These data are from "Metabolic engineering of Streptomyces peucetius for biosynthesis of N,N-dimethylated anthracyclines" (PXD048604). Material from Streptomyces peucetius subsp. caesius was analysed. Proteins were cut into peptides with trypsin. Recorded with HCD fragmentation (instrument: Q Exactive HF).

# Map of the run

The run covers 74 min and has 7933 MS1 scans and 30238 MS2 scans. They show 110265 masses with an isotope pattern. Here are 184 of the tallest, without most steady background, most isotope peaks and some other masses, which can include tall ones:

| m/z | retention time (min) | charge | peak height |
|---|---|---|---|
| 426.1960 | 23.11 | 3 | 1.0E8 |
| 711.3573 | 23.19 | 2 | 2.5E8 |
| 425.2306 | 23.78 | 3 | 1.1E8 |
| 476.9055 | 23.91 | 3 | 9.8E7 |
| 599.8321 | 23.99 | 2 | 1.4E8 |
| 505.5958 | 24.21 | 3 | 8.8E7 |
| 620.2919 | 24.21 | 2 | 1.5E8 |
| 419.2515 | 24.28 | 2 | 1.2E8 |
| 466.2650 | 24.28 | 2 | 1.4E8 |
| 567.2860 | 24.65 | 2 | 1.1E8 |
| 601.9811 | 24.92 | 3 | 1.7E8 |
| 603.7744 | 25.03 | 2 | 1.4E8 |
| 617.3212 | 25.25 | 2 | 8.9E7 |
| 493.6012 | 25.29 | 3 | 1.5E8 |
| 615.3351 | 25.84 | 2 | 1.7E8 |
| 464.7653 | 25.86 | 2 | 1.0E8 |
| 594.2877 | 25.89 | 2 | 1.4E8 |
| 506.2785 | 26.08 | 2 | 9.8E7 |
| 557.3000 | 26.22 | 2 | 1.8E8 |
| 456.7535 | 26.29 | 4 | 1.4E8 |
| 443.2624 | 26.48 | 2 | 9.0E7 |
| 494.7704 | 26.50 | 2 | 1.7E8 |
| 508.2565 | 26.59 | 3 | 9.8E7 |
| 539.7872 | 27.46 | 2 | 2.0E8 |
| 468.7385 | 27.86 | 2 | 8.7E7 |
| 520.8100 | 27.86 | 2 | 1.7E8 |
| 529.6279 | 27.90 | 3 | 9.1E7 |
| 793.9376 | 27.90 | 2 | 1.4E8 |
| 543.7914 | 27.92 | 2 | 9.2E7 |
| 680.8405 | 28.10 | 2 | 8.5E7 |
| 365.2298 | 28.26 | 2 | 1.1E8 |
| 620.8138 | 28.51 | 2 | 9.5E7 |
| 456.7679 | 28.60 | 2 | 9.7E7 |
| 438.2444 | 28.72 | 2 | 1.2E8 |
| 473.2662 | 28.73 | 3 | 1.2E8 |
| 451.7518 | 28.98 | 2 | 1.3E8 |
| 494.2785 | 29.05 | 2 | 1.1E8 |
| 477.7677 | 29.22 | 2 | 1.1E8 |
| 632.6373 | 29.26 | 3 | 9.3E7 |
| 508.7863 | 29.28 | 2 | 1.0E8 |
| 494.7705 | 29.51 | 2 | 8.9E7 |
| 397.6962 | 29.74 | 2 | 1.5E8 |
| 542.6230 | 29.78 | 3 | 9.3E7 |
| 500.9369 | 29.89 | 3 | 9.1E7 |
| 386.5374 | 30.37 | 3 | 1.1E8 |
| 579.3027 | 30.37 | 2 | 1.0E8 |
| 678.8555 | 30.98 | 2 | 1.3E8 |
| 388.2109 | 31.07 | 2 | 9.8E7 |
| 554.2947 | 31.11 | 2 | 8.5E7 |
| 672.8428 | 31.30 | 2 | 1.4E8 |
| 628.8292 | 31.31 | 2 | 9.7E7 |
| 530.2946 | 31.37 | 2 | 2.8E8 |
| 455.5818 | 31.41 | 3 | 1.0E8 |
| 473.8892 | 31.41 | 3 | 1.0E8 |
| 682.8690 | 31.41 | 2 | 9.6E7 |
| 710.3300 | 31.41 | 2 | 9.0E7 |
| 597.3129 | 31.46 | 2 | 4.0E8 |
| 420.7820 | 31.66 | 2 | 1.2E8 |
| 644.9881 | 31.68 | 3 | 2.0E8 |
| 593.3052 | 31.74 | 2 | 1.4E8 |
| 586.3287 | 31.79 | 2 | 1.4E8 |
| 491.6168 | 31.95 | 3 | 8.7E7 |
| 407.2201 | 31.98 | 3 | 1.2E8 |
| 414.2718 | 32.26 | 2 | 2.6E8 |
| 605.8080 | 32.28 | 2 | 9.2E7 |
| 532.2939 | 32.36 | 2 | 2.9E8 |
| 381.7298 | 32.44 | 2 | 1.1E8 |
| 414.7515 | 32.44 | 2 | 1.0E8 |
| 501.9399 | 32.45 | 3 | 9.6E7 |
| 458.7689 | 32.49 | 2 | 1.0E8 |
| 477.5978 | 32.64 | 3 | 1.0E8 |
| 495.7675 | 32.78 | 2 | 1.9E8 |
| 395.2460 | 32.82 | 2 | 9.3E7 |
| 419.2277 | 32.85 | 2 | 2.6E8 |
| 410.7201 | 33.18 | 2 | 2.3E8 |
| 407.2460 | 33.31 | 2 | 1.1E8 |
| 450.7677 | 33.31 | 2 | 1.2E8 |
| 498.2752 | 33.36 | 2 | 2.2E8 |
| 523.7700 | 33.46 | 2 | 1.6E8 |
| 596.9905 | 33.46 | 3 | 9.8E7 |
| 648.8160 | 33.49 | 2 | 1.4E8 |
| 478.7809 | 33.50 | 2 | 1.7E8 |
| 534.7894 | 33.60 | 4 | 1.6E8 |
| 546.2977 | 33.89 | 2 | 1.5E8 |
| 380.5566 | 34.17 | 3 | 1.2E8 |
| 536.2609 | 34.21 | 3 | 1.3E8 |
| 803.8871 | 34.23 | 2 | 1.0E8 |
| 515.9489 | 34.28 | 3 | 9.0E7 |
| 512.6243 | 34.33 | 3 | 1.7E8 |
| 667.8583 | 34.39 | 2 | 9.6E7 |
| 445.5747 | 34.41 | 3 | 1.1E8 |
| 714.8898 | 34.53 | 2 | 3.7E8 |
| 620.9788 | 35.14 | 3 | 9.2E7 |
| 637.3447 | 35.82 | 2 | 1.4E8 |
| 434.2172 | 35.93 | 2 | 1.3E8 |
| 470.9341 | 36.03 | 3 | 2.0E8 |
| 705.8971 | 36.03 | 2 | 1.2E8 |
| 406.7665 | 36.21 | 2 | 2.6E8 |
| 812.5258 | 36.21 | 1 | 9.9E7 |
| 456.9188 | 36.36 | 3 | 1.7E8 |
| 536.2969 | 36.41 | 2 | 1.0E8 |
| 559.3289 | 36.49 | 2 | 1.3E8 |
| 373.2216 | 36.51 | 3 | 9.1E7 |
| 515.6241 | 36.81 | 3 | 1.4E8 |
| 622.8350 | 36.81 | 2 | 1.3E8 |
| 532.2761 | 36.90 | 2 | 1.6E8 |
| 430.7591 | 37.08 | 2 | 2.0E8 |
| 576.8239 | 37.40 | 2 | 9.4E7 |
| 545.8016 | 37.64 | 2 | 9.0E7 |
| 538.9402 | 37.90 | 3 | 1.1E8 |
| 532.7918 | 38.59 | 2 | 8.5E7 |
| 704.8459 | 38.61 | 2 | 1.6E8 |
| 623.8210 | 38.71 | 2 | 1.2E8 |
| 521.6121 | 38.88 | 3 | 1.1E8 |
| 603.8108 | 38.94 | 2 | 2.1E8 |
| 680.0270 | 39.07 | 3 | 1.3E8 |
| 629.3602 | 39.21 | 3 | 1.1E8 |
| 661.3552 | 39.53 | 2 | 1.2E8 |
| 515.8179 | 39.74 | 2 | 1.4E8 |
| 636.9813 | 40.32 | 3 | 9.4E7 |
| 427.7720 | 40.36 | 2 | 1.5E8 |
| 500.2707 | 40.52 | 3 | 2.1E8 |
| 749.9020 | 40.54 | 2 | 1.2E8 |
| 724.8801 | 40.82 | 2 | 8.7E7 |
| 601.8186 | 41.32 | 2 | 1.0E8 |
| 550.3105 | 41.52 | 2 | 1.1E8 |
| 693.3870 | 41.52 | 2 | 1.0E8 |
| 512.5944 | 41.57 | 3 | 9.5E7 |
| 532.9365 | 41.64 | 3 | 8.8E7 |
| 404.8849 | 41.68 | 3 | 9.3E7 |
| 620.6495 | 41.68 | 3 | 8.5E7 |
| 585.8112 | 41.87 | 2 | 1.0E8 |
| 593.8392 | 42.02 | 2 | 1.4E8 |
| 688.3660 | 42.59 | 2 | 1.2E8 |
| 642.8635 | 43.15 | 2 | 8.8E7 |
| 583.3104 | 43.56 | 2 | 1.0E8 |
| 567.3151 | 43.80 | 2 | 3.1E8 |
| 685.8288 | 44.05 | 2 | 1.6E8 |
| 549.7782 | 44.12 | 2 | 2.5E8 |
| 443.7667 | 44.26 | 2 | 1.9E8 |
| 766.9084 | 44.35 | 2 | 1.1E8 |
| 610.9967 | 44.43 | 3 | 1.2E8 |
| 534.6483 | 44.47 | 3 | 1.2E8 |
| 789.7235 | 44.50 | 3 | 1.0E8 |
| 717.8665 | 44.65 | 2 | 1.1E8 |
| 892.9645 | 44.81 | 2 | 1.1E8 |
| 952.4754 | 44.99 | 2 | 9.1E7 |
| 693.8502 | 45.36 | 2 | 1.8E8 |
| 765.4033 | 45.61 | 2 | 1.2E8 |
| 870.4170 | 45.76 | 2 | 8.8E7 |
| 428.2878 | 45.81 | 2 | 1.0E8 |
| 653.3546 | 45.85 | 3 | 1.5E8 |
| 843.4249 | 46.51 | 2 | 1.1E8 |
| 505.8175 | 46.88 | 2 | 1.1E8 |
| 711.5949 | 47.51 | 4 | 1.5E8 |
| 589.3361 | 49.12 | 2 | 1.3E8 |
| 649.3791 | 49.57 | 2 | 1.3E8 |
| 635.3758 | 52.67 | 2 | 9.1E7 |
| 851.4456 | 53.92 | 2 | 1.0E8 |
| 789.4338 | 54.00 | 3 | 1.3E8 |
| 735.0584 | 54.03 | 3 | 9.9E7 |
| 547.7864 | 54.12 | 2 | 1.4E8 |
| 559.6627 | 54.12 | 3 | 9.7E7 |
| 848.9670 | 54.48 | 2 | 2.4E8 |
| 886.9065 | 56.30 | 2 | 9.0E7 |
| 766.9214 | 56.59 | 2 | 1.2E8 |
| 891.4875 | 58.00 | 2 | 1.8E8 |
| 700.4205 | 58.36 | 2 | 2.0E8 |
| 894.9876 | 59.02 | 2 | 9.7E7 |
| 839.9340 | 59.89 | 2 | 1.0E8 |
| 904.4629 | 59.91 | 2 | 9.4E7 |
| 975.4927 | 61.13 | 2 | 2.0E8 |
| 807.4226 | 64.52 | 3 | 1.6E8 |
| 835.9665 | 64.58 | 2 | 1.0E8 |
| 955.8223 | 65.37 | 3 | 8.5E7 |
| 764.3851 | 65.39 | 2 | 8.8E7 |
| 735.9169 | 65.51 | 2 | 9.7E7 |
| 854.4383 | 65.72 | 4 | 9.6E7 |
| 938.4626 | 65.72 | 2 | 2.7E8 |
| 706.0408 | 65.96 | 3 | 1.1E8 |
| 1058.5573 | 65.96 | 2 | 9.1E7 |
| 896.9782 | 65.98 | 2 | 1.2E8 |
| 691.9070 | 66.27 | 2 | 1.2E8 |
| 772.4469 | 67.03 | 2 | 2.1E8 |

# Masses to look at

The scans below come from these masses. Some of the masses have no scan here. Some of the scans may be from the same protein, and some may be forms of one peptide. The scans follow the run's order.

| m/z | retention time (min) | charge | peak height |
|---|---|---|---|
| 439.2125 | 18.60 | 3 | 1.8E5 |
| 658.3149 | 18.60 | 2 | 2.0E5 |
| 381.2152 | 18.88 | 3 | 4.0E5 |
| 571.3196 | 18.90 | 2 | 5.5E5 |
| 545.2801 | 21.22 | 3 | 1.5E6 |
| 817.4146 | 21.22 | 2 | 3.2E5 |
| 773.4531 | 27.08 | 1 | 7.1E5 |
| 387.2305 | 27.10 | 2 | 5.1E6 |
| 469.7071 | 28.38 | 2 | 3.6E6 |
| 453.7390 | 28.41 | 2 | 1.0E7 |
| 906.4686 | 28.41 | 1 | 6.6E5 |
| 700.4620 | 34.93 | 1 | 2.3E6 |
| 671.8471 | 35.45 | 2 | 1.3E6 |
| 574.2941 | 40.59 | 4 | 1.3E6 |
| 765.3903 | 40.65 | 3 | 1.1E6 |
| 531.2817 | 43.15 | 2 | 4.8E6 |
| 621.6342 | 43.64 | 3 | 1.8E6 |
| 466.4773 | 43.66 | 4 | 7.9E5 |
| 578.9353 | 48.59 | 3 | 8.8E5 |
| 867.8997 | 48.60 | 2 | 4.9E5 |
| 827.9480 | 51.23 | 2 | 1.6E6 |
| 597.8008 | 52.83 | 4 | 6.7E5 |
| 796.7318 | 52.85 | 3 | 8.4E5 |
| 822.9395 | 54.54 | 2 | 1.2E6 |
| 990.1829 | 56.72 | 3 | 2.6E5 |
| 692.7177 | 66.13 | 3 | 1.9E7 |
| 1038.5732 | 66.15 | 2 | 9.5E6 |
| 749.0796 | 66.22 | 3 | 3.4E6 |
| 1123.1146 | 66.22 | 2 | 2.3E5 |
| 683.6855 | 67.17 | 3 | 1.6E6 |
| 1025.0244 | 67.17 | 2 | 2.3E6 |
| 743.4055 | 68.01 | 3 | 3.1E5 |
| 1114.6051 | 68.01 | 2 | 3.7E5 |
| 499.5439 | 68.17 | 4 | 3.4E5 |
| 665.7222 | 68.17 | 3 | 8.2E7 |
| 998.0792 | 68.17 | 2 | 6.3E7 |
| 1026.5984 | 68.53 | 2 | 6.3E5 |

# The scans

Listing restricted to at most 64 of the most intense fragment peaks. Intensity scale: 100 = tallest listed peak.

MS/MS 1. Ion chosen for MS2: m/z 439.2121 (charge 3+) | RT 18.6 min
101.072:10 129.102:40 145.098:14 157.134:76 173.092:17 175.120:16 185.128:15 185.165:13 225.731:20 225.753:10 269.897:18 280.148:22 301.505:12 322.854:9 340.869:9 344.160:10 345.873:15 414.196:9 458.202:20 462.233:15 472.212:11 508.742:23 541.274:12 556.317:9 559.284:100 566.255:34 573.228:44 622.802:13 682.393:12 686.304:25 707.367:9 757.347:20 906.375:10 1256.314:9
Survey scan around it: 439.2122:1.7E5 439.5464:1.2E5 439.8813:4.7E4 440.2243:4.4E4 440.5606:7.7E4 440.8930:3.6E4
Possible sequences:
1) ALDRGEDPTREG | 90%
Annotation: {"a2": 157.134, "b2": 185.128, "y5 2+": 280.148, "y3-NH3": 344.160, "internal-DRGE": 458.202, "y4": 462.233, "y9 2+": 508.742, "y5-H2O": 541.274, "y5": 559.284, "y10 2+": 566.255, "y11 2+": 622.802, "b7": 757.347}

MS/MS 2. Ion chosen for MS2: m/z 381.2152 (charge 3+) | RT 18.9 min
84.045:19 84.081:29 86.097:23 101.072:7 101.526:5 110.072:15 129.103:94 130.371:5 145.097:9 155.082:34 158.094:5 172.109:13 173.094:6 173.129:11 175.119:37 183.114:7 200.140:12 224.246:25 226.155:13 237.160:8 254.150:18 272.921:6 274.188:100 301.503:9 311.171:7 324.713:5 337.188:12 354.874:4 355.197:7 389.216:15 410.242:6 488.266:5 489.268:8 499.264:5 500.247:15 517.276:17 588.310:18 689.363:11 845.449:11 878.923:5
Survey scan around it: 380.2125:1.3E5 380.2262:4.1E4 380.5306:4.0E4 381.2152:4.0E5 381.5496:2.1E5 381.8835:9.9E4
Possible sequences:
1) AKPGVTAQDVR | 98%
Annotation: {"imm(Q-NH3)": 84.045, "imm(K-NH3)": 84.081, "imm(Q)": 101.072, "internal-TA-CO": 145.097, "internal-PG": 155.082, "y1-NH3": 158.094, "internal-TA": 173.094, "y1": 175.119, "b2-NH3": 183.114, "b2": 200.140, "internal-KP": 226.155, "internal-PGV": 254.150, "y2": 274.188, "b4-NH3": 337.188, "internal-PGVT": 355.197, "y3": 389.216, "y4-H2O": 499.264, "y4-NH3": 500.247, "y4": 517.276, "y5": 588.310, "y6": 689.363, "y8": 845.449}

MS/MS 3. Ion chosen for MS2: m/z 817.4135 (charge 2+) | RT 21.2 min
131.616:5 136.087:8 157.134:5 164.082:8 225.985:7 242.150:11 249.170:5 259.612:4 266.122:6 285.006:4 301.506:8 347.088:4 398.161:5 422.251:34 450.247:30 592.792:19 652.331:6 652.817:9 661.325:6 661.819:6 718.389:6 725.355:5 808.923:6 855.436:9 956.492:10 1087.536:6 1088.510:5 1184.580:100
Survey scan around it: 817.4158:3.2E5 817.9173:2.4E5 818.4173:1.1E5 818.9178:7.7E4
Possible sequences:
1) ALGAHPMTHQGVTGTR | 99%
Annotation: {"a2": 157.134, "b3": 242.150, "a5": 422.251, "b5": 450.247, "y11 2+": 592.792, "y12-NH3 2+": 652.817, "y12 2+": 661.325, "y7": 718.389, "y14 2+": 725.355, "y8": 855.436, "y9": 956.492, "y10": 1087.536, "y11": 1184.580}

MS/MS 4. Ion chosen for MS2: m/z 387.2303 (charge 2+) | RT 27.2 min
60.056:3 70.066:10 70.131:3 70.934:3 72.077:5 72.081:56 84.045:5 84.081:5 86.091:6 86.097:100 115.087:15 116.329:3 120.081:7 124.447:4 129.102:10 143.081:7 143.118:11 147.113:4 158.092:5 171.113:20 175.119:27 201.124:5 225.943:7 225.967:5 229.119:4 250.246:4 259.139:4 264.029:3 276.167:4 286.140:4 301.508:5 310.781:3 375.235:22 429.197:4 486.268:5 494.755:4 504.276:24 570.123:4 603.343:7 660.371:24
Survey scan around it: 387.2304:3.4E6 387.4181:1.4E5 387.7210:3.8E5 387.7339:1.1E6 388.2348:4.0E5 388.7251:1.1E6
Possible sequences:
1) LGVEVTR | 99%
Annotation: {"imm(V)": 72.081, "imm(E-H2O)": 84.045, "imm(L/I)": 86.097, "a2": 143.118, "y1-NH3": 158.092, "b2": 171.113, "y1": 175.119, "internal-VT": 201.124, "internal-VE": 229.119, "y2-NH3": 259.139, "y2": 276.167, "internal-GVE": 286.140, "y3": 375.235, "y4-H2O": 486.268, "y4": 504.276, "y5": 603.343, "y6": 660.371}

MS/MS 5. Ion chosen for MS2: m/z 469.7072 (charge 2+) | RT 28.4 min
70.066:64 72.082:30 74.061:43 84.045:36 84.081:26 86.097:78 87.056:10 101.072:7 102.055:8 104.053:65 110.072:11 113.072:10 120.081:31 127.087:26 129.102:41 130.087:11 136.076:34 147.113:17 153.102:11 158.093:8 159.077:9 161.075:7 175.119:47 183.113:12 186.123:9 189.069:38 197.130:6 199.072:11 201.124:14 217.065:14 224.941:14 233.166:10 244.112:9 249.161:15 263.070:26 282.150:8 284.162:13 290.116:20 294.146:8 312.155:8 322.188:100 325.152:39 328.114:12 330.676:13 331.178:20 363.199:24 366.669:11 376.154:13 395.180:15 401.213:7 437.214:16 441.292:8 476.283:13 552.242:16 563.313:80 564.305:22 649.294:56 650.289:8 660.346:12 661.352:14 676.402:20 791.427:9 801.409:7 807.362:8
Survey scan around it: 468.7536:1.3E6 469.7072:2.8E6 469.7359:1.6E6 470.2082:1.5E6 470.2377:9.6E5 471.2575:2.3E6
Possible sequences:
1) MGTPDDFR | 99%
Annotation: {"imm(P)": 70.066, "imm(T)": 74.061, "imm(M)": 104.053, "imm(F)": 120.081, "y1-NH3": 158.093, "a2": 161.075, "y1": 175.119, "b2": 189.069, "b3": 290.116, "y2": 322.188, "y5 2+": 325.152, "internal-PDD": 328.114, "y6-H2O 2+": 366.669, "y7-H2O 2+": 395.180, "y3": 437.214, "y4": 552.242, "y5": 649.294, "y7": 807.362}
Further peaks fit a co-eluting peptide: M[Oxidation]DLSLSTR [z=2] - b2 263.070, y3 363.199, b3 376.154, y4 476.283, y5 563.313, y6 676.402, y7 791.427

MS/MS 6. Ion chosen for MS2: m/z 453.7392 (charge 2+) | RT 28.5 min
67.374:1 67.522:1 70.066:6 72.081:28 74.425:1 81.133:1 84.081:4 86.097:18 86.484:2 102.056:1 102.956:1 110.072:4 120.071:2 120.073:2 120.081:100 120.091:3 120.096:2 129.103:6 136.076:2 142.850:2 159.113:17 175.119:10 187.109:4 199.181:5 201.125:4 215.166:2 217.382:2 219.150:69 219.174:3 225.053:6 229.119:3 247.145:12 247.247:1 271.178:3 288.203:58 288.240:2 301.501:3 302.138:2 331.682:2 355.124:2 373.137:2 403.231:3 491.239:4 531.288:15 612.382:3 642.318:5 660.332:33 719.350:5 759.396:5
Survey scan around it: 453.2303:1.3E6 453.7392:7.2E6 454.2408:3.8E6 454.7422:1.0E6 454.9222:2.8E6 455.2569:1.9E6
Possible sequences:
1) FVEGADIR | 99%
Annotation: {"imm(V)": 72.081, "imm(L/I)": 86.097, "imm(E)": 102.056, "imm(F)": 120.081, "y1": 175.119, "internal-VE-CO": 201.125, "a2": 219.150, "internal-VE": 229.119, "b2": 247.145, "y2-NH3": 271.178, "y2": 288.203, "internal-EGAD": 373.137, "y3": 403.231, "y5": 531.288, "y6-H2O": 642.318, "y6": 660.332, "y7": 759.396}

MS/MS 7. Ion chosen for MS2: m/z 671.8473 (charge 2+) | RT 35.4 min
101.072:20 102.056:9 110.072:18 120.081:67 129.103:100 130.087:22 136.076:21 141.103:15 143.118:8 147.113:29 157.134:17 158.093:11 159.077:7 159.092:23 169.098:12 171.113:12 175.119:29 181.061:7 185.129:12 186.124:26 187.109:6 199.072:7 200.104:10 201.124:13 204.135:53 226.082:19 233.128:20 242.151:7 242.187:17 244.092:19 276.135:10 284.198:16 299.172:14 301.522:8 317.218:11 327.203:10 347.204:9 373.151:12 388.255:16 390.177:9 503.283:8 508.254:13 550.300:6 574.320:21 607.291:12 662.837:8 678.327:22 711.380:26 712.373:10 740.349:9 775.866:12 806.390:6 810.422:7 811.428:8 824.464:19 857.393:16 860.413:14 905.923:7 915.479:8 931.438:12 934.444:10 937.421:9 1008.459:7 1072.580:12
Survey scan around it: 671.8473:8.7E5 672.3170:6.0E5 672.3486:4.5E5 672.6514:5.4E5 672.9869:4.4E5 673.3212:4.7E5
Possible sequences:
1) ENFQLHADALGK | 90%
Annotation: {"imm(Q)": 101.072, "a1": 102.056, "imm(H)": 110.072, "imm(F)": 120.081, "y1-H2O": 129.103, "y1-NH3": 130.087, "y1": 147.113, "y2-H2O": 186.124, "y2-NH3": 187.109, "y2": 204.135, "b2-H2O": 226.082, "internal-ALG": 242.151, "b2": 244.092, "y3": 317.218, "b3-H2O": 373.151, "y4": 388.255, "internal-NFQ": 390.177, "y5": 503.283, "y10 2+": 550.300, "y6": 574.320, "prec-H2O 2+": 662.837, "y7": 711.380, "y8": 824.464, "b8-H2O": 937.421, "b9-H2O": 1008.459}

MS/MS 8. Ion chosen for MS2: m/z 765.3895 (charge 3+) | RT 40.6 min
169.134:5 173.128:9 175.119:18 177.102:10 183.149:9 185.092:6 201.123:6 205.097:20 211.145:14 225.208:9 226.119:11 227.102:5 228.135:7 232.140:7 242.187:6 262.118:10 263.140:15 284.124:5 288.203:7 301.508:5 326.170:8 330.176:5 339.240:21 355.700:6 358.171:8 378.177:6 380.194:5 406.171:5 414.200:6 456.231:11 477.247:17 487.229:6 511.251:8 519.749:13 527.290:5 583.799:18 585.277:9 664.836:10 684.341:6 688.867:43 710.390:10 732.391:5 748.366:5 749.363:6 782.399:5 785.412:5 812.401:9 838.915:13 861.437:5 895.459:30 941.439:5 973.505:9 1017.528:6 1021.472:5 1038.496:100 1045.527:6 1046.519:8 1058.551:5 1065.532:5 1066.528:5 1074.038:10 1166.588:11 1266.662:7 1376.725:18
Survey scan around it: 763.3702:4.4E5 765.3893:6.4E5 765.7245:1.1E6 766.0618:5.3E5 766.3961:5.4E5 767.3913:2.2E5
Possible sequences:
1) FGGSGVLNADPLKPEQVESHGR | 99%
Annotation: {"y1": 175.119, "a2": 177.102, "internal-PL-CO": 183.149, "b2": 205.097, "internal-PL": 211.145, "internal-PE": 227.102, "internal-LN": 228.135, "y2": 232.140, "internal-LK": 242.187, "b3": 262.118, "internal-ADP": 284.124, "internal-DPL": 326.170, "internal-PLK": 339.240, "a5": 378.177, "b5": 406.171, "internal-LNAD": 414.200, "y4": 456.231, "b6-H2O": 487.229, "y9 2+": 519.749, "y10 2+": 583.799, "y5": 585.277, "y6": 684.341, "y12 2+": 688.867, "y7": 812.401, "y15 2+": 838.915, "y16 2+": 895.459, "y8": 941.439, "y18 2+": 973.505, "y9-NH3": 1021.472, "y9": 1038.496, "y20 2+": 1045.527, "y21-NH3 2+": 1065.532, "y21 2+": 1074.038, "y10": 1166.588, "y12": 1376.725}

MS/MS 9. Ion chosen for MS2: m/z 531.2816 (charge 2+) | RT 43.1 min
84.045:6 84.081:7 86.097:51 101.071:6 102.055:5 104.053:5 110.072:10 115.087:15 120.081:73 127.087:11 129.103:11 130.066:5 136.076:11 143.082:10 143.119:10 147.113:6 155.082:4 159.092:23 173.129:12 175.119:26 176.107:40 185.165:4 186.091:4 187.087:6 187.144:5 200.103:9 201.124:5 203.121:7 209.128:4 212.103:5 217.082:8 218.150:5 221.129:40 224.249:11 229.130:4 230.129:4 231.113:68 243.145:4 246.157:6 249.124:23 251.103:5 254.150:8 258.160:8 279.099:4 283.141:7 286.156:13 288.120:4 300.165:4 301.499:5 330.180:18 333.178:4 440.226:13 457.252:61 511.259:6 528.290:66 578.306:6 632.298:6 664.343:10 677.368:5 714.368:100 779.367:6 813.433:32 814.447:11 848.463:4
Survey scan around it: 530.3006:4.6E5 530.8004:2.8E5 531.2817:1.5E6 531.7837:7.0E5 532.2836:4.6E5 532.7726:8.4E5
Possible sequences:
1) FTVWAPNAR | 99%
Annotation: {"imm(F)": 120.081, "imm(W)": 159.092, "internal-TV-CO": 173.129, "y1": 175.119, "internal-TV": 201.124, "internal-PN": 212.103, "a2": 221.129, "y4 2+": 229.130, "b2-H2O": 231.113, "y2": 246.157, "b2": 249.124, "internal-VW-CO": 258.160, "internal-APN": 283.141, "internal-VW": 286.156, "b3-H2O": 330.180, "y4-NH3": 440.226, "y4": 457.252, "y5-NH3": 511.259, "y5": 528.290, "y6": 714.368, "y7": 813.433}

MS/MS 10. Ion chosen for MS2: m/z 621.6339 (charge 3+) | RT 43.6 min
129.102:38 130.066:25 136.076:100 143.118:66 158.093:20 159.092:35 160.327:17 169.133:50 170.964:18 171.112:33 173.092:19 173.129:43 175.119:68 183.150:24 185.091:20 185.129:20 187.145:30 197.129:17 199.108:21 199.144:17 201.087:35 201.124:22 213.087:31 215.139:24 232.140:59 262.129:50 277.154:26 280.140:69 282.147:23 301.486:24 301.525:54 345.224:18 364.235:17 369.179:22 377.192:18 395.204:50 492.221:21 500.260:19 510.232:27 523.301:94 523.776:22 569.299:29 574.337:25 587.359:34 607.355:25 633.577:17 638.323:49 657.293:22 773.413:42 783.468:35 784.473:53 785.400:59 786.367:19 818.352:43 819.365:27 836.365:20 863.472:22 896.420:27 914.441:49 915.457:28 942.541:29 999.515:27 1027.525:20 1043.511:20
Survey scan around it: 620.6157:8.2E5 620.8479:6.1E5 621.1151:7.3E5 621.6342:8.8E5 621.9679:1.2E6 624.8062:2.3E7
Possible sequences:
1) AAHPDWGTLEFDYGRK | 99%
Annotation: {"y1-H2O": 129.102, "imm(Y)": 136.076, "imm(W)": 159.092, "b3-H2O": 262.129, "b3": 280.140, "b4": 377.192, "b5": 492.221, "y4": 523.301, "y5": 638.323, "y6": 785.400, "b8-H2O": 818.352, "b8": 836.365, "y15 2+": 896.420, "y7": 914.441, "y8": 1027.525}

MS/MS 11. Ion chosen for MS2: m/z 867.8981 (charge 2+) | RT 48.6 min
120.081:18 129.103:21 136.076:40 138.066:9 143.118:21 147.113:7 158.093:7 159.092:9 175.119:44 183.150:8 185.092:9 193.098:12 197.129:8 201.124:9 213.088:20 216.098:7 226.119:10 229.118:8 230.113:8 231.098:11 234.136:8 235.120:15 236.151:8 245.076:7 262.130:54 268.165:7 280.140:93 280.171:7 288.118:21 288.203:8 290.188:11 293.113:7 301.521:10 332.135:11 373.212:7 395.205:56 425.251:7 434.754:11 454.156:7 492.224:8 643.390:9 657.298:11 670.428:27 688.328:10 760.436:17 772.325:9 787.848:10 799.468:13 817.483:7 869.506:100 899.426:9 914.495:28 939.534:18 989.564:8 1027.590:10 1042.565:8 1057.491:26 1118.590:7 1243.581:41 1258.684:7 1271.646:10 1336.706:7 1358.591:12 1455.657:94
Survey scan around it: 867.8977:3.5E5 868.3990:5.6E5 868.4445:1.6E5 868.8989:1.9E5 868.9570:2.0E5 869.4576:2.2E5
Relative to scan 10, the neutral mass is about 128.10 Da lighter. Recurring here: scan 10's b3 and b5. Shifted by that mass: that scan's y4 to 395.205 (y3 here), y6 to 657.298 (y5 here), y8 to 899.426 (y7 here).
Possible sequences:
1) AAHPDWGTLEFDYGR | 99%
Annotation: {"imm(F)": 120.081, "imm(Y)": 136.076, "y1-NH3": 158.093, "imm(W)": 159.092, "y1": 175.119, "internal-PD-CO": 185.092, "internal-PD": 213.088, "internal-HP": 235.120, "b3-H2O": 262.130, "b3": 280.140, "y3": 395.205, "b5": 492.224, "y5": 657.298, "y13-H2O 2+": 787.848, "y7": 899.426, "y9": 1057.491, "y10": 1243.581, "y11": 1358.591, "y12": 1455.657}

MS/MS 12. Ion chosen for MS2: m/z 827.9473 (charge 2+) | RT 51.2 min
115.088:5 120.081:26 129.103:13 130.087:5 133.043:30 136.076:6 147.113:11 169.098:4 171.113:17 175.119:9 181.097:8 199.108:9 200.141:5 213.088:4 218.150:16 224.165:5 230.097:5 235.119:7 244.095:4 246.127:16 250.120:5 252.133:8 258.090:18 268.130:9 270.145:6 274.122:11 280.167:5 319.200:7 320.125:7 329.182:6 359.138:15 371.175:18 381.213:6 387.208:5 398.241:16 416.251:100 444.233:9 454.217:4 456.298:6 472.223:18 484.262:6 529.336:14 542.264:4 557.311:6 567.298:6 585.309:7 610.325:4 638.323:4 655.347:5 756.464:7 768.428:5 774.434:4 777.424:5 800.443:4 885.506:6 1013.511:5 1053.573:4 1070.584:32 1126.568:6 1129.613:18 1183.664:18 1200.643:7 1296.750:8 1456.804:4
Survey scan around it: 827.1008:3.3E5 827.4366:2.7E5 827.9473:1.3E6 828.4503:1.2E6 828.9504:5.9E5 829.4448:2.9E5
Possible sequences:
1) TPC[Carbamidomethyl]LLGQENLLPTAK | 99%
Annotation: {"y1-H2O": 129.103, "y1-NH3": 130.087, "imm(C(cam))": 133.043, "y1": 147.113, "a2": 171.113, "b2-H2O": 181.097, "b2": 199.108, "y2-H2O": 200.141, "y2": 218.150, "internal-PC[Carbamidomethyl]-CO": 230.097, "internal-EN": 244.095, "internal-C[Carbamidomethyl]L-CO": 246.127, "internal-PTA-H2O": 252.133, "internal-PC[Carbamidomethyl]": 258.090, "internal-PTA": 270.145, "internal-C[Carbamidomethyl]L": 274.122, "y3": 319.200, "b3": 359.138, "internal-PC[Carbamidomethyl]L": 371.175, "internal-C[Carbamidomethyl]LL": 387.208, "y4-H2O": 398.241, "y4": 416.251, "b4-H2O": 454.217, "b4": 472.223, "internal-PC[Carbamidomethyl]LL": 484.262, "y5": 529.336, "a5": 557.311, "b5-H2O": 567.298, "b5": 585.309, "y7": 756.464, "y14-H2O 2+": 768.428, "y14 2+": 777.424, "y8": 885.506, "y10-NH3": 1053.573, "y10": 1070.584, "b10": 1126.568, "y11": 1183.664, "y12": 1296.750, "y13": 1456.804}

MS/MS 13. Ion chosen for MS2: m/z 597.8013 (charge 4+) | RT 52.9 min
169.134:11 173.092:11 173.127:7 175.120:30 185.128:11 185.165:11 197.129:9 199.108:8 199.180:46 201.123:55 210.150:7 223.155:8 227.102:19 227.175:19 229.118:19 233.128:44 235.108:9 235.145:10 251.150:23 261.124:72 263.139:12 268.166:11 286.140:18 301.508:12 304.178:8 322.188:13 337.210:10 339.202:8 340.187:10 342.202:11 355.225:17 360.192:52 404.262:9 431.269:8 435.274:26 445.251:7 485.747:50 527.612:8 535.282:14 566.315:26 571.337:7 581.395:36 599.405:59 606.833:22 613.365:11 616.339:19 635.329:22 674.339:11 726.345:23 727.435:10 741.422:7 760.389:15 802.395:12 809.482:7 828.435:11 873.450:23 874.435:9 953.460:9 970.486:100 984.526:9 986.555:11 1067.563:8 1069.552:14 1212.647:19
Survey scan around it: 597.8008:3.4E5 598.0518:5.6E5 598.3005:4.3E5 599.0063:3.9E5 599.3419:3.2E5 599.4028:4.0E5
Possible sequences:
1) HLALMC[Carbamidomethyl]FSPYVVPAGAHQYAR | 99%
Annotation: {"y1": 175.120, "a2": 223.155, "b2": 251.150, "internal-VPA": 268.166, "b3-H2O": 304.178, "b3": 322.188, "internal-PYV": 360.192, "b4": 435.274, "y9 2+": 485.747, "y10 2+": 535.282, "b5": 566.315, "y5": 674.339, "b6": 726.345, "y7": 802.395, "y9-NH3": 953.460, "y9": 970.486, "y10": 1069.552}

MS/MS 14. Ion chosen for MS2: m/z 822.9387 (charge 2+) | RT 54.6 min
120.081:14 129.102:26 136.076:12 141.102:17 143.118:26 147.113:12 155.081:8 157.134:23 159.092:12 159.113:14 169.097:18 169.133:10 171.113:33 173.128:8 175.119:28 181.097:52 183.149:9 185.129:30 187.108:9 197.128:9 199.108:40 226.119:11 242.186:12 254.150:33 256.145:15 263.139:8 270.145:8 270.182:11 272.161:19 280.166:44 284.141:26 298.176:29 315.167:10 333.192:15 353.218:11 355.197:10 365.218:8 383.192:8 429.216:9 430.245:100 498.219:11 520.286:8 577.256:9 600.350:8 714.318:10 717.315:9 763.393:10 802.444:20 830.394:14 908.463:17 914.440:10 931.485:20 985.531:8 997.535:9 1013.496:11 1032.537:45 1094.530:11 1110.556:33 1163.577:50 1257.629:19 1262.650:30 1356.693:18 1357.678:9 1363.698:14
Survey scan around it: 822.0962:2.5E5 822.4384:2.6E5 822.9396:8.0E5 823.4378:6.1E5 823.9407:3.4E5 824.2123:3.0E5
Possible sequences:
1) IAPTVMTETTGLPWK | 99%
Annotation: {"y1-H2O": 129.102, "y1": 147.113, "a2": 157.134, "imm(W)": 159.092, "b2": 185.129, "internal-TGL-H2O": 254.150, "internal-APT": 270.145, "internal-TGL": 272.161, "internal-PTV-H2O": 280.166, "internal-PTV": 298.176, "y2": 333.192, "b4-H2O": 365.218, "internal-PTVM": 429.216, "y3": 430.245, "y5": 600.350, "y7": 802.444, "y8": 931.485, "y9": 1032.537, "y10": 1163.577, "y11": 1262.650, "y12": 1363.698}

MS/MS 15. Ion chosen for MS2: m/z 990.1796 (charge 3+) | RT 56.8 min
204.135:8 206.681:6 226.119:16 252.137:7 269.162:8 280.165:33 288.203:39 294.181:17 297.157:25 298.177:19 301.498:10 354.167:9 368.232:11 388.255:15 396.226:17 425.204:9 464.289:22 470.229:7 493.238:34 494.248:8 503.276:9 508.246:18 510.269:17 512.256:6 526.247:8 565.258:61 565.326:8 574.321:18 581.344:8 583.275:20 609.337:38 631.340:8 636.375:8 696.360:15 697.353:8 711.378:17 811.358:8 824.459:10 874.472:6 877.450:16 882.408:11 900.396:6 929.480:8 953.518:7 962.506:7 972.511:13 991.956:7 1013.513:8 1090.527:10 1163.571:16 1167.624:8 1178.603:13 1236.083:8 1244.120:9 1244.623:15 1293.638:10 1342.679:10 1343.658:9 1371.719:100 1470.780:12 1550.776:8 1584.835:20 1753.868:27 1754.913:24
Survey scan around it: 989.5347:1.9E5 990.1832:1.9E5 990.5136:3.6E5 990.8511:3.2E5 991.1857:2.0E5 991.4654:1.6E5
Relative to scan 7, the neutral mass is about 1625.84 Da heavier. The peaks in common include that scan's y2, y4, y5, y6, y7 and y8.
Possible sequences:
1) IAPTVMTETTGLPWKENFQLHADALGK | 99%
Annotation: {"y2": 204.135, "internal-PTV-H2O": 280.165, "internal-PTV": 298.177, "y4": 388.255, "b5-H2O": 464.289, "y5": 503.276, "y6": 574.321, "y7": 711.378, "y8": 824.459, "y15 2+": 877.450, "y17-H2O 2+": 953.518, "y17 2+": 962.506, "y21 2+": 1178.603, "y22 2+": 1244.120, "y22 2+ M+1": 1244.623, "y23 2+": 1293.638, "y12": 1342.679, "y13": 1470.780, "y15": 1753.868}

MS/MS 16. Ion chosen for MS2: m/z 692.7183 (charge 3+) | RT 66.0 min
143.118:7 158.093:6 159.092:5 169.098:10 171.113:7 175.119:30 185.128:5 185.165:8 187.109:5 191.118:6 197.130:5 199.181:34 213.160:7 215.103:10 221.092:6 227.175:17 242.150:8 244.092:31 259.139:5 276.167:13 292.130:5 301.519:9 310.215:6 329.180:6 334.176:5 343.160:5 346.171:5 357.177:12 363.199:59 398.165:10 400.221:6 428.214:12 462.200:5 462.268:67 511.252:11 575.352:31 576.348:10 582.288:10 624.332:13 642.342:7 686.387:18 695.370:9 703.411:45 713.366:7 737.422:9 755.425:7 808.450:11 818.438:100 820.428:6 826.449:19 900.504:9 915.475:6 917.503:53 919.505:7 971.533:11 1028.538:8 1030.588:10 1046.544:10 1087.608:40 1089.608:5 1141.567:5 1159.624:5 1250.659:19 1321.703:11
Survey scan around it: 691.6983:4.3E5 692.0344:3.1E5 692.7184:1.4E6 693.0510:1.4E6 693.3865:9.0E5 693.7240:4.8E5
Possible sequences:
1) ILTADGALAYGLVDQIVSTR | 99%
Annotation: {"internal-GL-CO": 143.118, "y1-NH3": 158.093, "internal-VS-H2O": 169.098, "internal-GL": 171.113, "y1": 175.119, "internal-AL": 185.128, "internal-LV-CO": 185.165, "internal-VS": 187.109, "a2": 199.181, "internal-LV": 213.160, "internal-VD": 215.103, "internal-YG": 221.092, "b2": 227.175, "internal-QI": 242.150, "internal-DQ": 244.092, "y2-NH3": 259.139, "y2": 276.167, "internal-AYG": 292.130, "b3-H2O": 310.215, "internal-YGL": 334.176, "internal-VDQ": 343.160, "y3-NH3": 346.171, "internal-DQI": 357.177, "y3": 363.199, "y4": 462.268, "y5": 575.352, "b7-H2O": 624.332, "b7": 642.342, "y6-NH3": 686.387, "y6": 703.411, "b8-H2O": 737.422, "b8": 755.425, "b9-H2O": 808.450, "y7": 818.438, "y8": 917.503, "b10-H2O": 971.533, "b11-H2O": 1028.538, "y9": 1030.588, "b11": 1046.544, "y10": 1087.608, "b12": 1159.624, "y11": 1250.659, "y12": 1321.703}

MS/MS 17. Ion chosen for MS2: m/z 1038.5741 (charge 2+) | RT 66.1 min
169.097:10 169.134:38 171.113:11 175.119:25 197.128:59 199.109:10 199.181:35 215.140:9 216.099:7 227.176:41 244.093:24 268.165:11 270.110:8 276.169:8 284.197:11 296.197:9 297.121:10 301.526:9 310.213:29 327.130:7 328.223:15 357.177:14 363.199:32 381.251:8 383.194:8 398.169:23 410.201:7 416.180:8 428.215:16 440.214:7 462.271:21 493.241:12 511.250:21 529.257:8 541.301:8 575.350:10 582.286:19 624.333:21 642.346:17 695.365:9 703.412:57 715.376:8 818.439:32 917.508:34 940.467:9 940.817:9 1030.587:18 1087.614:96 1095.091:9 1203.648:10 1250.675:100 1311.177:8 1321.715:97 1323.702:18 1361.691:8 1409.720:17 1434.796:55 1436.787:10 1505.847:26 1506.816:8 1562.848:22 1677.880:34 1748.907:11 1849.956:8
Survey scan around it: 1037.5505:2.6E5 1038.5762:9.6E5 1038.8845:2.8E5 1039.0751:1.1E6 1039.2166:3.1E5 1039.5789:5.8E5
Same neutral mass as scan 16, in a different charge state and at about the same time. The peaks in common include scan 16's y5, y6, y7, y8, y9, y10, y11 and y12.
Possible sequences:
1) ILTADGALAYGLVDQIVSTR | 99%
Annotation: {"internal-GL": 171.113, "y1": 175.119, "internal-LT-H2O": 197.128, "a2": 199.181, "internal-LT": 215.140, "internal-DQ-CO": 216.099, "b2": 227.176, "internal-DQ": 244.093, "y2": 276.169, "b3-H2O": 310.213, "b3": 328.223, "internal-DQI": 357.177, "y3": 363.199, "b4-H2O": 381.251, "y4": 462.271, "y5": 575.350, "b7-H2O": 624.333, "b7": 642.346, "y6": 703.412, "y7": 818.439, "y8": 917.508, "y9": 1030.587, "y10": 1087.614, "y11": 1250.675, "y12": 1321.715, "y13": 1434.796, "y14": 1505.847, "y15": 1562.848, "y16": 1677.880, "y17": 1748.907, "y18": 1849.956}

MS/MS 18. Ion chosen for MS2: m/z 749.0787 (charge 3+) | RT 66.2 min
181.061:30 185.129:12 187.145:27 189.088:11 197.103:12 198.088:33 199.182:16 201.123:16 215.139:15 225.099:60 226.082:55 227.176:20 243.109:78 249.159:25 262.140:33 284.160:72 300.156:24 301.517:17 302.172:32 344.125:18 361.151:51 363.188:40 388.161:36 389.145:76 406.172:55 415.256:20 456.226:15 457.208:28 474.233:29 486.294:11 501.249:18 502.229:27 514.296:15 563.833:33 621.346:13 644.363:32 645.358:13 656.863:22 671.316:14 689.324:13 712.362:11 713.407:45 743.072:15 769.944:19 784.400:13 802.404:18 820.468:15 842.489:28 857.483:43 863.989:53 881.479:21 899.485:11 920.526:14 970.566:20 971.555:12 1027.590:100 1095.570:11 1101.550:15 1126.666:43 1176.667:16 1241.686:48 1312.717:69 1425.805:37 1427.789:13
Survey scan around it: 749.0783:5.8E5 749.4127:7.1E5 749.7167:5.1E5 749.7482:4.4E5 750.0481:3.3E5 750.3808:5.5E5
Possible sequences:
1) QNYISTILADVGLGRPAITDK | 99%
Annotation: {"internal-LA": 185.129, "internal-TI-CO": 187.145, "internal-ST": 189.088, "internal-IL-CO": 199.182, "internal-IS": 201.123, "internal-TI": 215.139, "b2-H2O": 225.099, "b2-NH3": 226.082, "internal-IL": 227.176, "b2": 243.109, "y2": 262.140, "internal-IST-H2O": 284.160, "internal-LAD": 300.156, "internal-IST": 302.172, "y3": 363.188, "b3-H2O": 388.161, "b3-NH3": 389.145, "b3": 406.172, "internal-ISTI": 415.256, "b4-H2O": 501.249, "b4-NH3": 502.229, "y10 2+": 514.296, "y11 2+": 563.833, "y12 2+": 621.346, "y6": 644.363, "y13 2+": 656.863, "b6-H2O": 689.324, "y14 2+": 713.407, "prec-H2O 3+": 743.072, "y15 2+": 769.944, "b7-H2O": 802.404, "y16 2+": 820.468, "y8": 857.483, "y17 2+": 863.989, "y18 2+": 920.526, "y9": 970.566, "y10": 1027.590, "b10-H2O": 1101.550, "y11": 1126.666, "y12": 1241.686, "y13": 1312.717, "y14": 1425.805}

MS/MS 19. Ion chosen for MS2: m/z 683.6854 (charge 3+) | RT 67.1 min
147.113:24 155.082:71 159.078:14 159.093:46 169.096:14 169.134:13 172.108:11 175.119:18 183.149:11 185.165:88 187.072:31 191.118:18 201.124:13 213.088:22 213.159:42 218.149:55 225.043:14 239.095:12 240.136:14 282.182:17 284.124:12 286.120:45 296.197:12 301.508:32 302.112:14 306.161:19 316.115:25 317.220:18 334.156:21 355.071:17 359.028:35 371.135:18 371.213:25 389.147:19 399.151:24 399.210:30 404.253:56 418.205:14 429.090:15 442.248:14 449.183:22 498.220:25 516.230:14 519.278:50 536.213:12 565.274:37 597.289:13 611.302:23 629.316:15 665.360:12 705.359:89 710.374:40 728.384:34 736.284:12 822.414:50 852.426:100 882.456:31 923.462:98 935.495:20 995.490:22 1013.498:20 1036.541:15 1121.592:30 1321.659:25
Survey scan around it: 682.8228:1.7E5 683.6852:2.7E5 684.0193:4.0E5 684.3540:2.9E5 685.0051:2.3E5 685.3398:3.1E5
Possible sequences:
1) LVGEETVPGMLAFWDSVAK | 99%
Annotation: {"y1": 147.113, "internal-PG": 155.082, "internal-GE-CO": 159.078, "imm(W)": 159.093, "a2": 185.165, "internal-GE": 187.072, "y2-NH3": 201.124, "b2": 213.159, "y2": 218.149, "internal-PGM": 286.120, "internal-WD": 302.112, "internal-FW-CO": 306.161, "internal-GEE": 316.115, "y3": 317.220, "internal-FW": 334.156, "internal-WDS-H2O": 371.135, "internal-WDS": 389.147, "y4": 404.253, "y7-NH3 2+": 418.205, "internal-FWD": 449.183, "y5": 519.278, "internal-FWDS": 536.213, "b6-H2O": 611.302, "b6": 629.316, "y6": 705.359, "b7-H2O": 710.374, "b7": 728.384, "y7": 852.426, "b9": 882.456, "y8": 923.462, "b10-H2O": 995.490, "b10": 1013.498, "y9": 1036.541, "y12": 1321.659}

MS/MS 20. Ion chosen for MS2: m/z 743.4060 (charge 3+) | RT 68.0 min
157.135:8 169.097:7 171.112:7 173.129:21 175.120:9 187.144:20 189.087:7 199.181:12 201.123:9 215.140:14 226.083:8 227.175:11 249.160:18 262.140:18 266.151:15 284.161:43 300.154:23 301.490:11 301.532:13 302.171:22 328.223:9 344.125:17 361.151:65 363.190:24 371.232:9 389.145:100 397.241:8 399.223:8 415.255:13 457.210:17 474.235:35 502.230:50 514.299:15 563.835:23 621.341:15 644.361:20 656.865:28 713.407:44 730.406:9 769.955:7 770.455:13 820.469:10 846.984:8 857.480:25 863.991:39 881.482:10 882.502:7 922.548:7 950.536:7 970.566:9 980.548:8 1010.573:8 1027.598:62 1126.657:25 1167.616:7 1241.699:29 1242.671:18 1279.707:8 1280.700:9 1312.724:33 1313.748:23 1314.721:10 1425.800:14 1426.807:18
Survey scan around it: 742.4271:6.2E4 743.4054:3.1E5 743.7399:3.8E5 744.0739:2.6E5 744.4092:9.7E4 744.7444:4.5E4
Against scan 18, the neutral mass is about 17.02 Da lighter. Shared peaks include that scan's y12 2+, y13, y13 2+, y14, y14 2+, y15 2+, y16 2+ and y17 2+. Shifted by that mass: scan 18's b3 to 389.145.
Possible sequences:
1) [Gln->pyro-Glu]-QNYISTILADVGLGRPAITDK | 99%
Annotation: {"internal-PA": 169.097, "internal-GL": 171.112, "internal-IS-CO": 173.129, "internal-TI-CO": 187.144, "internal-ST": 189.087, "internal-IL-CO": 199.181, "internal-IS": 201.123, "internal-TI": 215.140, "b2": 226.083, "internal-IL": 227.175, "y2": 262.140, "internal-IST-H2O": 284.161, "internal-LAD": 300.154, "internal-IST": 302.171, "internal-TIL": 328.223, "a3": 361.151, "y3": 363.190, "b3": 389.145, "internal-LADV": 399.223, "internal-ISTI": 415.255, "a4": 474.235, "b4": 502.230, "y10 2+": 514.299, "y11 2+": 563.835, "y12 2+": 621.341, "y6": 644.361, "y13 2+": 656.865, "y14 2+": 713.407, "y15 2+": 769.955, "y16 2+": 820.469, "y8": 857.480, "y17 2+": 863.991, "y9": 970.566, "y10-NH3": 1010.573, "y10": 1027.598, "y11": 1126.657, "y12": 1241.699, "y13": 1312.724, "y14": 1425.800, "y14 M+1": 1426.807}

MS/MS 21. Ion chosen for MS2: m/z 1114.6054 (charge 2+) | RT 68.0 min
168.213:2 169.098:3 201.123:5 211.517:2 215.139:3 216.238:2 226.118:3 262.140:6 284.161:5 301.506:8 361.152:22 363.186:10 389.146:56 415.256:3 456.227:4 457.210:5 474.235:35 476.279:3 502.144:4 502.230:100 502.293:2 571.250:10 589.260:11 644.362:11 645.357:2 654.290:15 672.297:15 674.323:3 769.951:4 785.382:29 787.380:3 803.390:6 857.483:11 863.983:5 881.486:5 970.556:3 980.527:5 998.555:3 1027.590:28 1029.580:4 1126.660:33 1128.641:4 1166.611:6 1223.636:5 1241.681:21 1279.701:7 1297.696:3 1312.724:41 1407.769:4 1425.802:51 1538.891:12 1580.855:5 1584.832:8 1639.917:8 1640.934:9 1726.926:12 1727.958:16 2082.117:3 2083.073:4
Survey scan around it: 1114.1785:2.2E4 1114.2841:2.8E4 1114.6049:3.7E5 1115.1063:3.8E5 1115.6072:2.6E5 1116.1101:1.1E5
The same neutral mass as scan 20, in a different charge state and at about the same time. Shared peaks include scan 20's y9, y10, y11, y12, y13, y14, y15 2+ and y17 2+.
Possible sequences:
1) [Gln->pyro-Glu]-QNYISTILADVGLGRPAITDK | 99%
Annotation: {"internal-PA": 169.098, "internal-IS": 201.123, "internal-TI": 215.139, "y2": 262.140, "a3": 361.152, "y3": 363.186, "b3": 389.146, "internal-ISTI": 415.256, "a4": 474.235, "y4": 476.279, "b4": 502.230, "b5-H2O": 571.250, "b5": 589.260, "y6": 644.362, "b6-H2O": 672.297, "y15 2+": 769.951, "b7-H2O": 785.382, "b7": 803.390, "y8": 857.483, "y17 2+": 863.983, "y9": 970.556, "y10": 1027.590, "y11": 1126.660, "y12": 1241.681, "y13": 1312.724, "y14": 1425.802, "y15": 1538.891, "b15": 1584.832, "y16": 1639.917, "y16 M+1": 1640.934, "b20": 2082.117}

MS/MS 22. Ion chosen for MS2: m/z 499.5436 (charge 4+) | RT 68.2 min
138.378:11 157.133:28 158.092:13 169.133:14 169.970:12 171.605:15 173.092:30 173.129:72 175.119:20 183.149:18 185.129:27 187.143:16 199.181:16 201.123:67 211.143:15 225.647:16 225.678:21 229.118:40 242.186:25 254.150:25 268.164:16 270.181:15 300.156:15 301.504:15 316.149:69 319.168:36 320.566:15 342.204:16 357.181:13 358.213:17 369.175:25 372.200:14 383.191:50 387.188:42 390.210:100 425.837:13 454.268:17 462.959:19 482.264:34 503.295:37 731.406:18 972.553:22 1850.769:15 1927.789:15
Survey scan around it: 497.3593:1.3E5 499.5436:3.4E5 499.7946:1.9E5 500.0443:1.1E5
Possible sequences:
1) TVDLIAPVTIGALDLIASGR | 90%
Annotation: {"internal-IA-CO": 157.133, "y1-NH3": 158.092, "a2": 173.129, "y1": 175.119, "internal-IA": 185.129, "b2": 201.123, "internal-DL": 229.118, "internal-APV": 268.164, "internal-ALD": 300.156, "b3": 316.149, "y3": 319.168, "internal-DLI": 342.204, "y4-H2O": 372.200, "y4": 390.210, "y5": 503.295, "y7": 731.406, "y10": 972.553}

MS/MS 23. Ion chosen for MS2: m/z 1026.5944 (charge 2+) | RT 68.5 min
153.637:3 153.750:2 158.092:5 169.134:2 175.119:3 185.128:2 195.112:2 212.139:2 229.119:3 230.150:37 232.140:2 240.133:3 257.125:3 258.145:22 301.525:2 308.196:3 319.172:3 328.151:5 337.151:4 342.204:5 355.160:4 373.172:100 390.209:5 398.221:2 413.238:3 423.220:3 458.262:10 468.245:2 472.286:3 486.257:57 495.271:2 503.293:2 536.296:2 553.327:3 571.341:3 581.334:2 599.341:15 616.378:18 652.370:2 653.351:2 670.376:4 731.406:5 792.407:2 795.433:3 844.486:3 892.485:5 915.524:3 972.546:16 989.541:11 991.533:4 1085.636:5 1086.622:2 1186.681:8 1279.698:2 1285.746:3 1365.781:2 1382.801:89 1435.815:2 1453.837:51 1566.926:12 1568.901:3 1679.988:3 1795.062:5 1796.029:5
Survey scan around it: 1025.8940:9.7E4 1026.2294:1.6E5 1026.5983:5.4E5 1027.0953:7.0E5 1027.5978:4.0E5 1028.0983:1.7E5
Relative to scan 22, the neutral mass is about 57.03 Da heavier. Shared peaks include that scan's y1, y3, y4, y5, y7 and y10. Shifted by that mass: scan 22's b2 to 258.145, b3 to 373.172.
Possible sequences:
1) [Carbamidomethyl]-TVDLIAPVTIGALDLIASGR | 70%
2) another sequence or form | 30%
Annotation: {"y1-NH3": 158.092, "y1": 175.119, "internal-IA": 185.128, "internal-DL": 229.119, "a2": 230.150, "y2": 232.140, "b2-H2O": 240.133, "b2": 258.145, "y3": 319.172, "internal-DLI": 342.204, "b3-H2O": 355.160, "b3": 373.172, "y4": 390.209, "internal-DLIA": 413.238, "a4": 458.262, "b4-H2O": 468.245, "b4": 486.257, "y5": 503.293, "a5": 571.341, "b5-H2O": 581.334, "b5": 599.341, "y6": 616.378, "b6-H2O": 652.370, "b6": 670.376, "y7": 731.406, "y8": 844.486, "y9": 915.524, "y10": 972.546, "y11": 1085.636, "y12": 1186.681, "y13": 1285.746, "y14-NH3": 1365.781, "y14": 1382.801, "y15-H2O": 1435.815, "y15": 1453.837, "y16": 1566.926}

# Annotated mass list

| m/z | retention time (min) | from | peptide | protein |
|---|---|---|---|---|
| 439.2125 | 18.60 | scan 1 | ALDRGEDPTREG | - |
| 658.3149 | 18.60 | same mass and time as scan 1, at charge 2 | ALDRGEDPTREG | - |
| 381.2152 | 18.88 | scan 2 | AKPGVTAQDVR | - |
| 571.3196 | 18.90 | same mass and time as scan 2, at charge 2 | AKPGVTAQDVR | - |
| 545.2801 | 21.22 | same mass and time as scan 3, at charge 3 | ALGAHPMTHQGVTGTR | glgB |
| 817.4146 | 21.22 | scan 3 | ALGAHPMTHQGVTGTR | glgB |
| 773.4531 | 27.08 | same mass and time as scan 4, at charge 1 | LGVEVTR | - |
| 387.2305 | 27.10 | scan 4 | LGVEVTR | - |
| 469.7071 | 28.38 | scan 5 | MGTPDDFR | glgB |
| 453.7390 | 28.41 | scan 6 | FVEGADIR | Iron-siderophore ABC transporter substrate-binding protein (A0ABY6I7G3) |
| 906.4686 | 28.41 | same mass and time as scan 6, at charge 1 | FVEGADIR | Iron-siderophore ABC transporter substrate-binding protein (A0ABY6I7G3) |
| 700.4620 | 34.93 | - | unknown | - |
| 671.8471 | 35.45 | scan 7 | ENFQLHADALGK | Iron-siderophore ABC transporter substrate-binding protein (A0ABY6I7G3) |
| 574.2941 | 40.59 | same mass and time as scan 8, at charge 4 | FGGSGVLNADPLKPEQVESHGR | glgB |
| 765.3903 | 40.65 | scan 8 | FGGSGVLNADPLKPEQVESHGR | glgB |
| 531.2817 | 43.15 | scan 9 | FTVWAPNAR | glgB |
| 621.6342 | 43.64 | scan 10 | AAHPDWGTLEFDYGRK | glgB |
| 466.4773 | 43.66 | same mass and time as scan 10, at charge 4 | AAHPDWGTLEFDYGRK | glgB |
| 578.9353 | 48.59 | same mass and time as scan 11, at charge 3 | AAHPDWGTLEFDYGR | glgB |
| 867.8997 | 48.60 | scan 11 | AAHPDWGTLEFDYGR | glgB |
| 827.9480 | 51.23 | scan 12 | TPC[Carbamidomethyl]LLGQENLLPTAK | - |
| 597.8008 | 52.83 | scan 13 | HLALMC[Carbamidomethyl]FSPYVVPAGAHQYAR | - |
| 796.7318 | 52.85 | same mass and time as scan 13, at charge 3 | HLALMC[Carbamidomethyl]FSPYVVPAGAHQYAR | - |
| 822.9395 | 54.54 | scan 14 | IAPTVMTETTGLPWK | Iron-siderophore ABC transporter substrate-binding protein (A0ABY6I7G3) |
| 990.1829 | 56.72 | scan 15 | IAPTVMTETTGLPWKENFQLHADALGK | Iron-siderophore ABC transporter substrate-binding protein (A0ABY6I7G3) |
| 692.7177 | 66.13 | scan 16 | ILTADGALAYGLVDQIVSTR | - |
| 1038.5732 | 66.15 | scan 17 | ILTADGALAYGLVDQIVSTR | - |
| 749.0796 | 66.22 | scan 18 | QNYISTILADVGLGRPAITDK | Iron-siderophore ABC transporter substrate-binding protein (A0ABY6I7G3) |
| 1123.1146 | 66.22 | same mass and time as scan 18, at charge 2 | QNYISTILADVGLGRPAITDK | Iron-siderophore ABC transporter substrate-binding protein (A0ABY6I7G3) |
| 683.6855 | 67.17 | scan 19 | LVGEETVPGMLAFWDSVAK | - |
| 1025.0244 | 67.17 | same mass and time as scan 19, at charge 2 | LVGEETVPGMLAFWDSVAK | - |
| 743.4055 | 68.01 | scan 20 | [Gln->pyro-Glu]-QNYISTILADVGLGRPAITDK | Iron-siderophore ABC transporter substrate-binding protein (A0ABY6I7G3) |
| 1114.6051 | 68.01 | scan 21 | [Gln->pyro-Glu]-QNYISTILADVGLGRPAITDK | Iron-siderophore ABC transporter substrate-binding protein (A0ABY6I7G3) |
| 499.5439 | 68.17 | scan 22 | TVDLIAPVTIGALDLIASGR | - |
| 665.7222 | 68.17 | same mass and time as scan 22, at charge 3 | TVDLIAPVTIGALDLIASGR | - |
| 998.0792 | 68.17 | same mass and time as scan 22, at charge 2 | TVDLIAPVTIGALDLIASGR | - |
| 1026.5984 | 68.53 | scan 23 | [Carbamidomethyl]-TVDLIAPVTIGALDLIASGR (uncertain) | - |

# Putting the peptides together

- Scans 3, 5, 8, 9, 10 and 11: 6 peptides of 1,4-alpha-glucan branching enzyme GlgB (glgB, A0ABY6IL78). These scans cover residues 224-248, 409-416, 462-477 and 787-808 of its 827 residues.
- Scans 6, 7, 14, 15, 18, 20 and 21: 5 peptides of Iron-siderophore ABC transporter substrate-binding protein (OGH68_16215, A0ABY6I7G3). These scans cover residues 143-169, 207-214 and 219-239 of its 324 residues.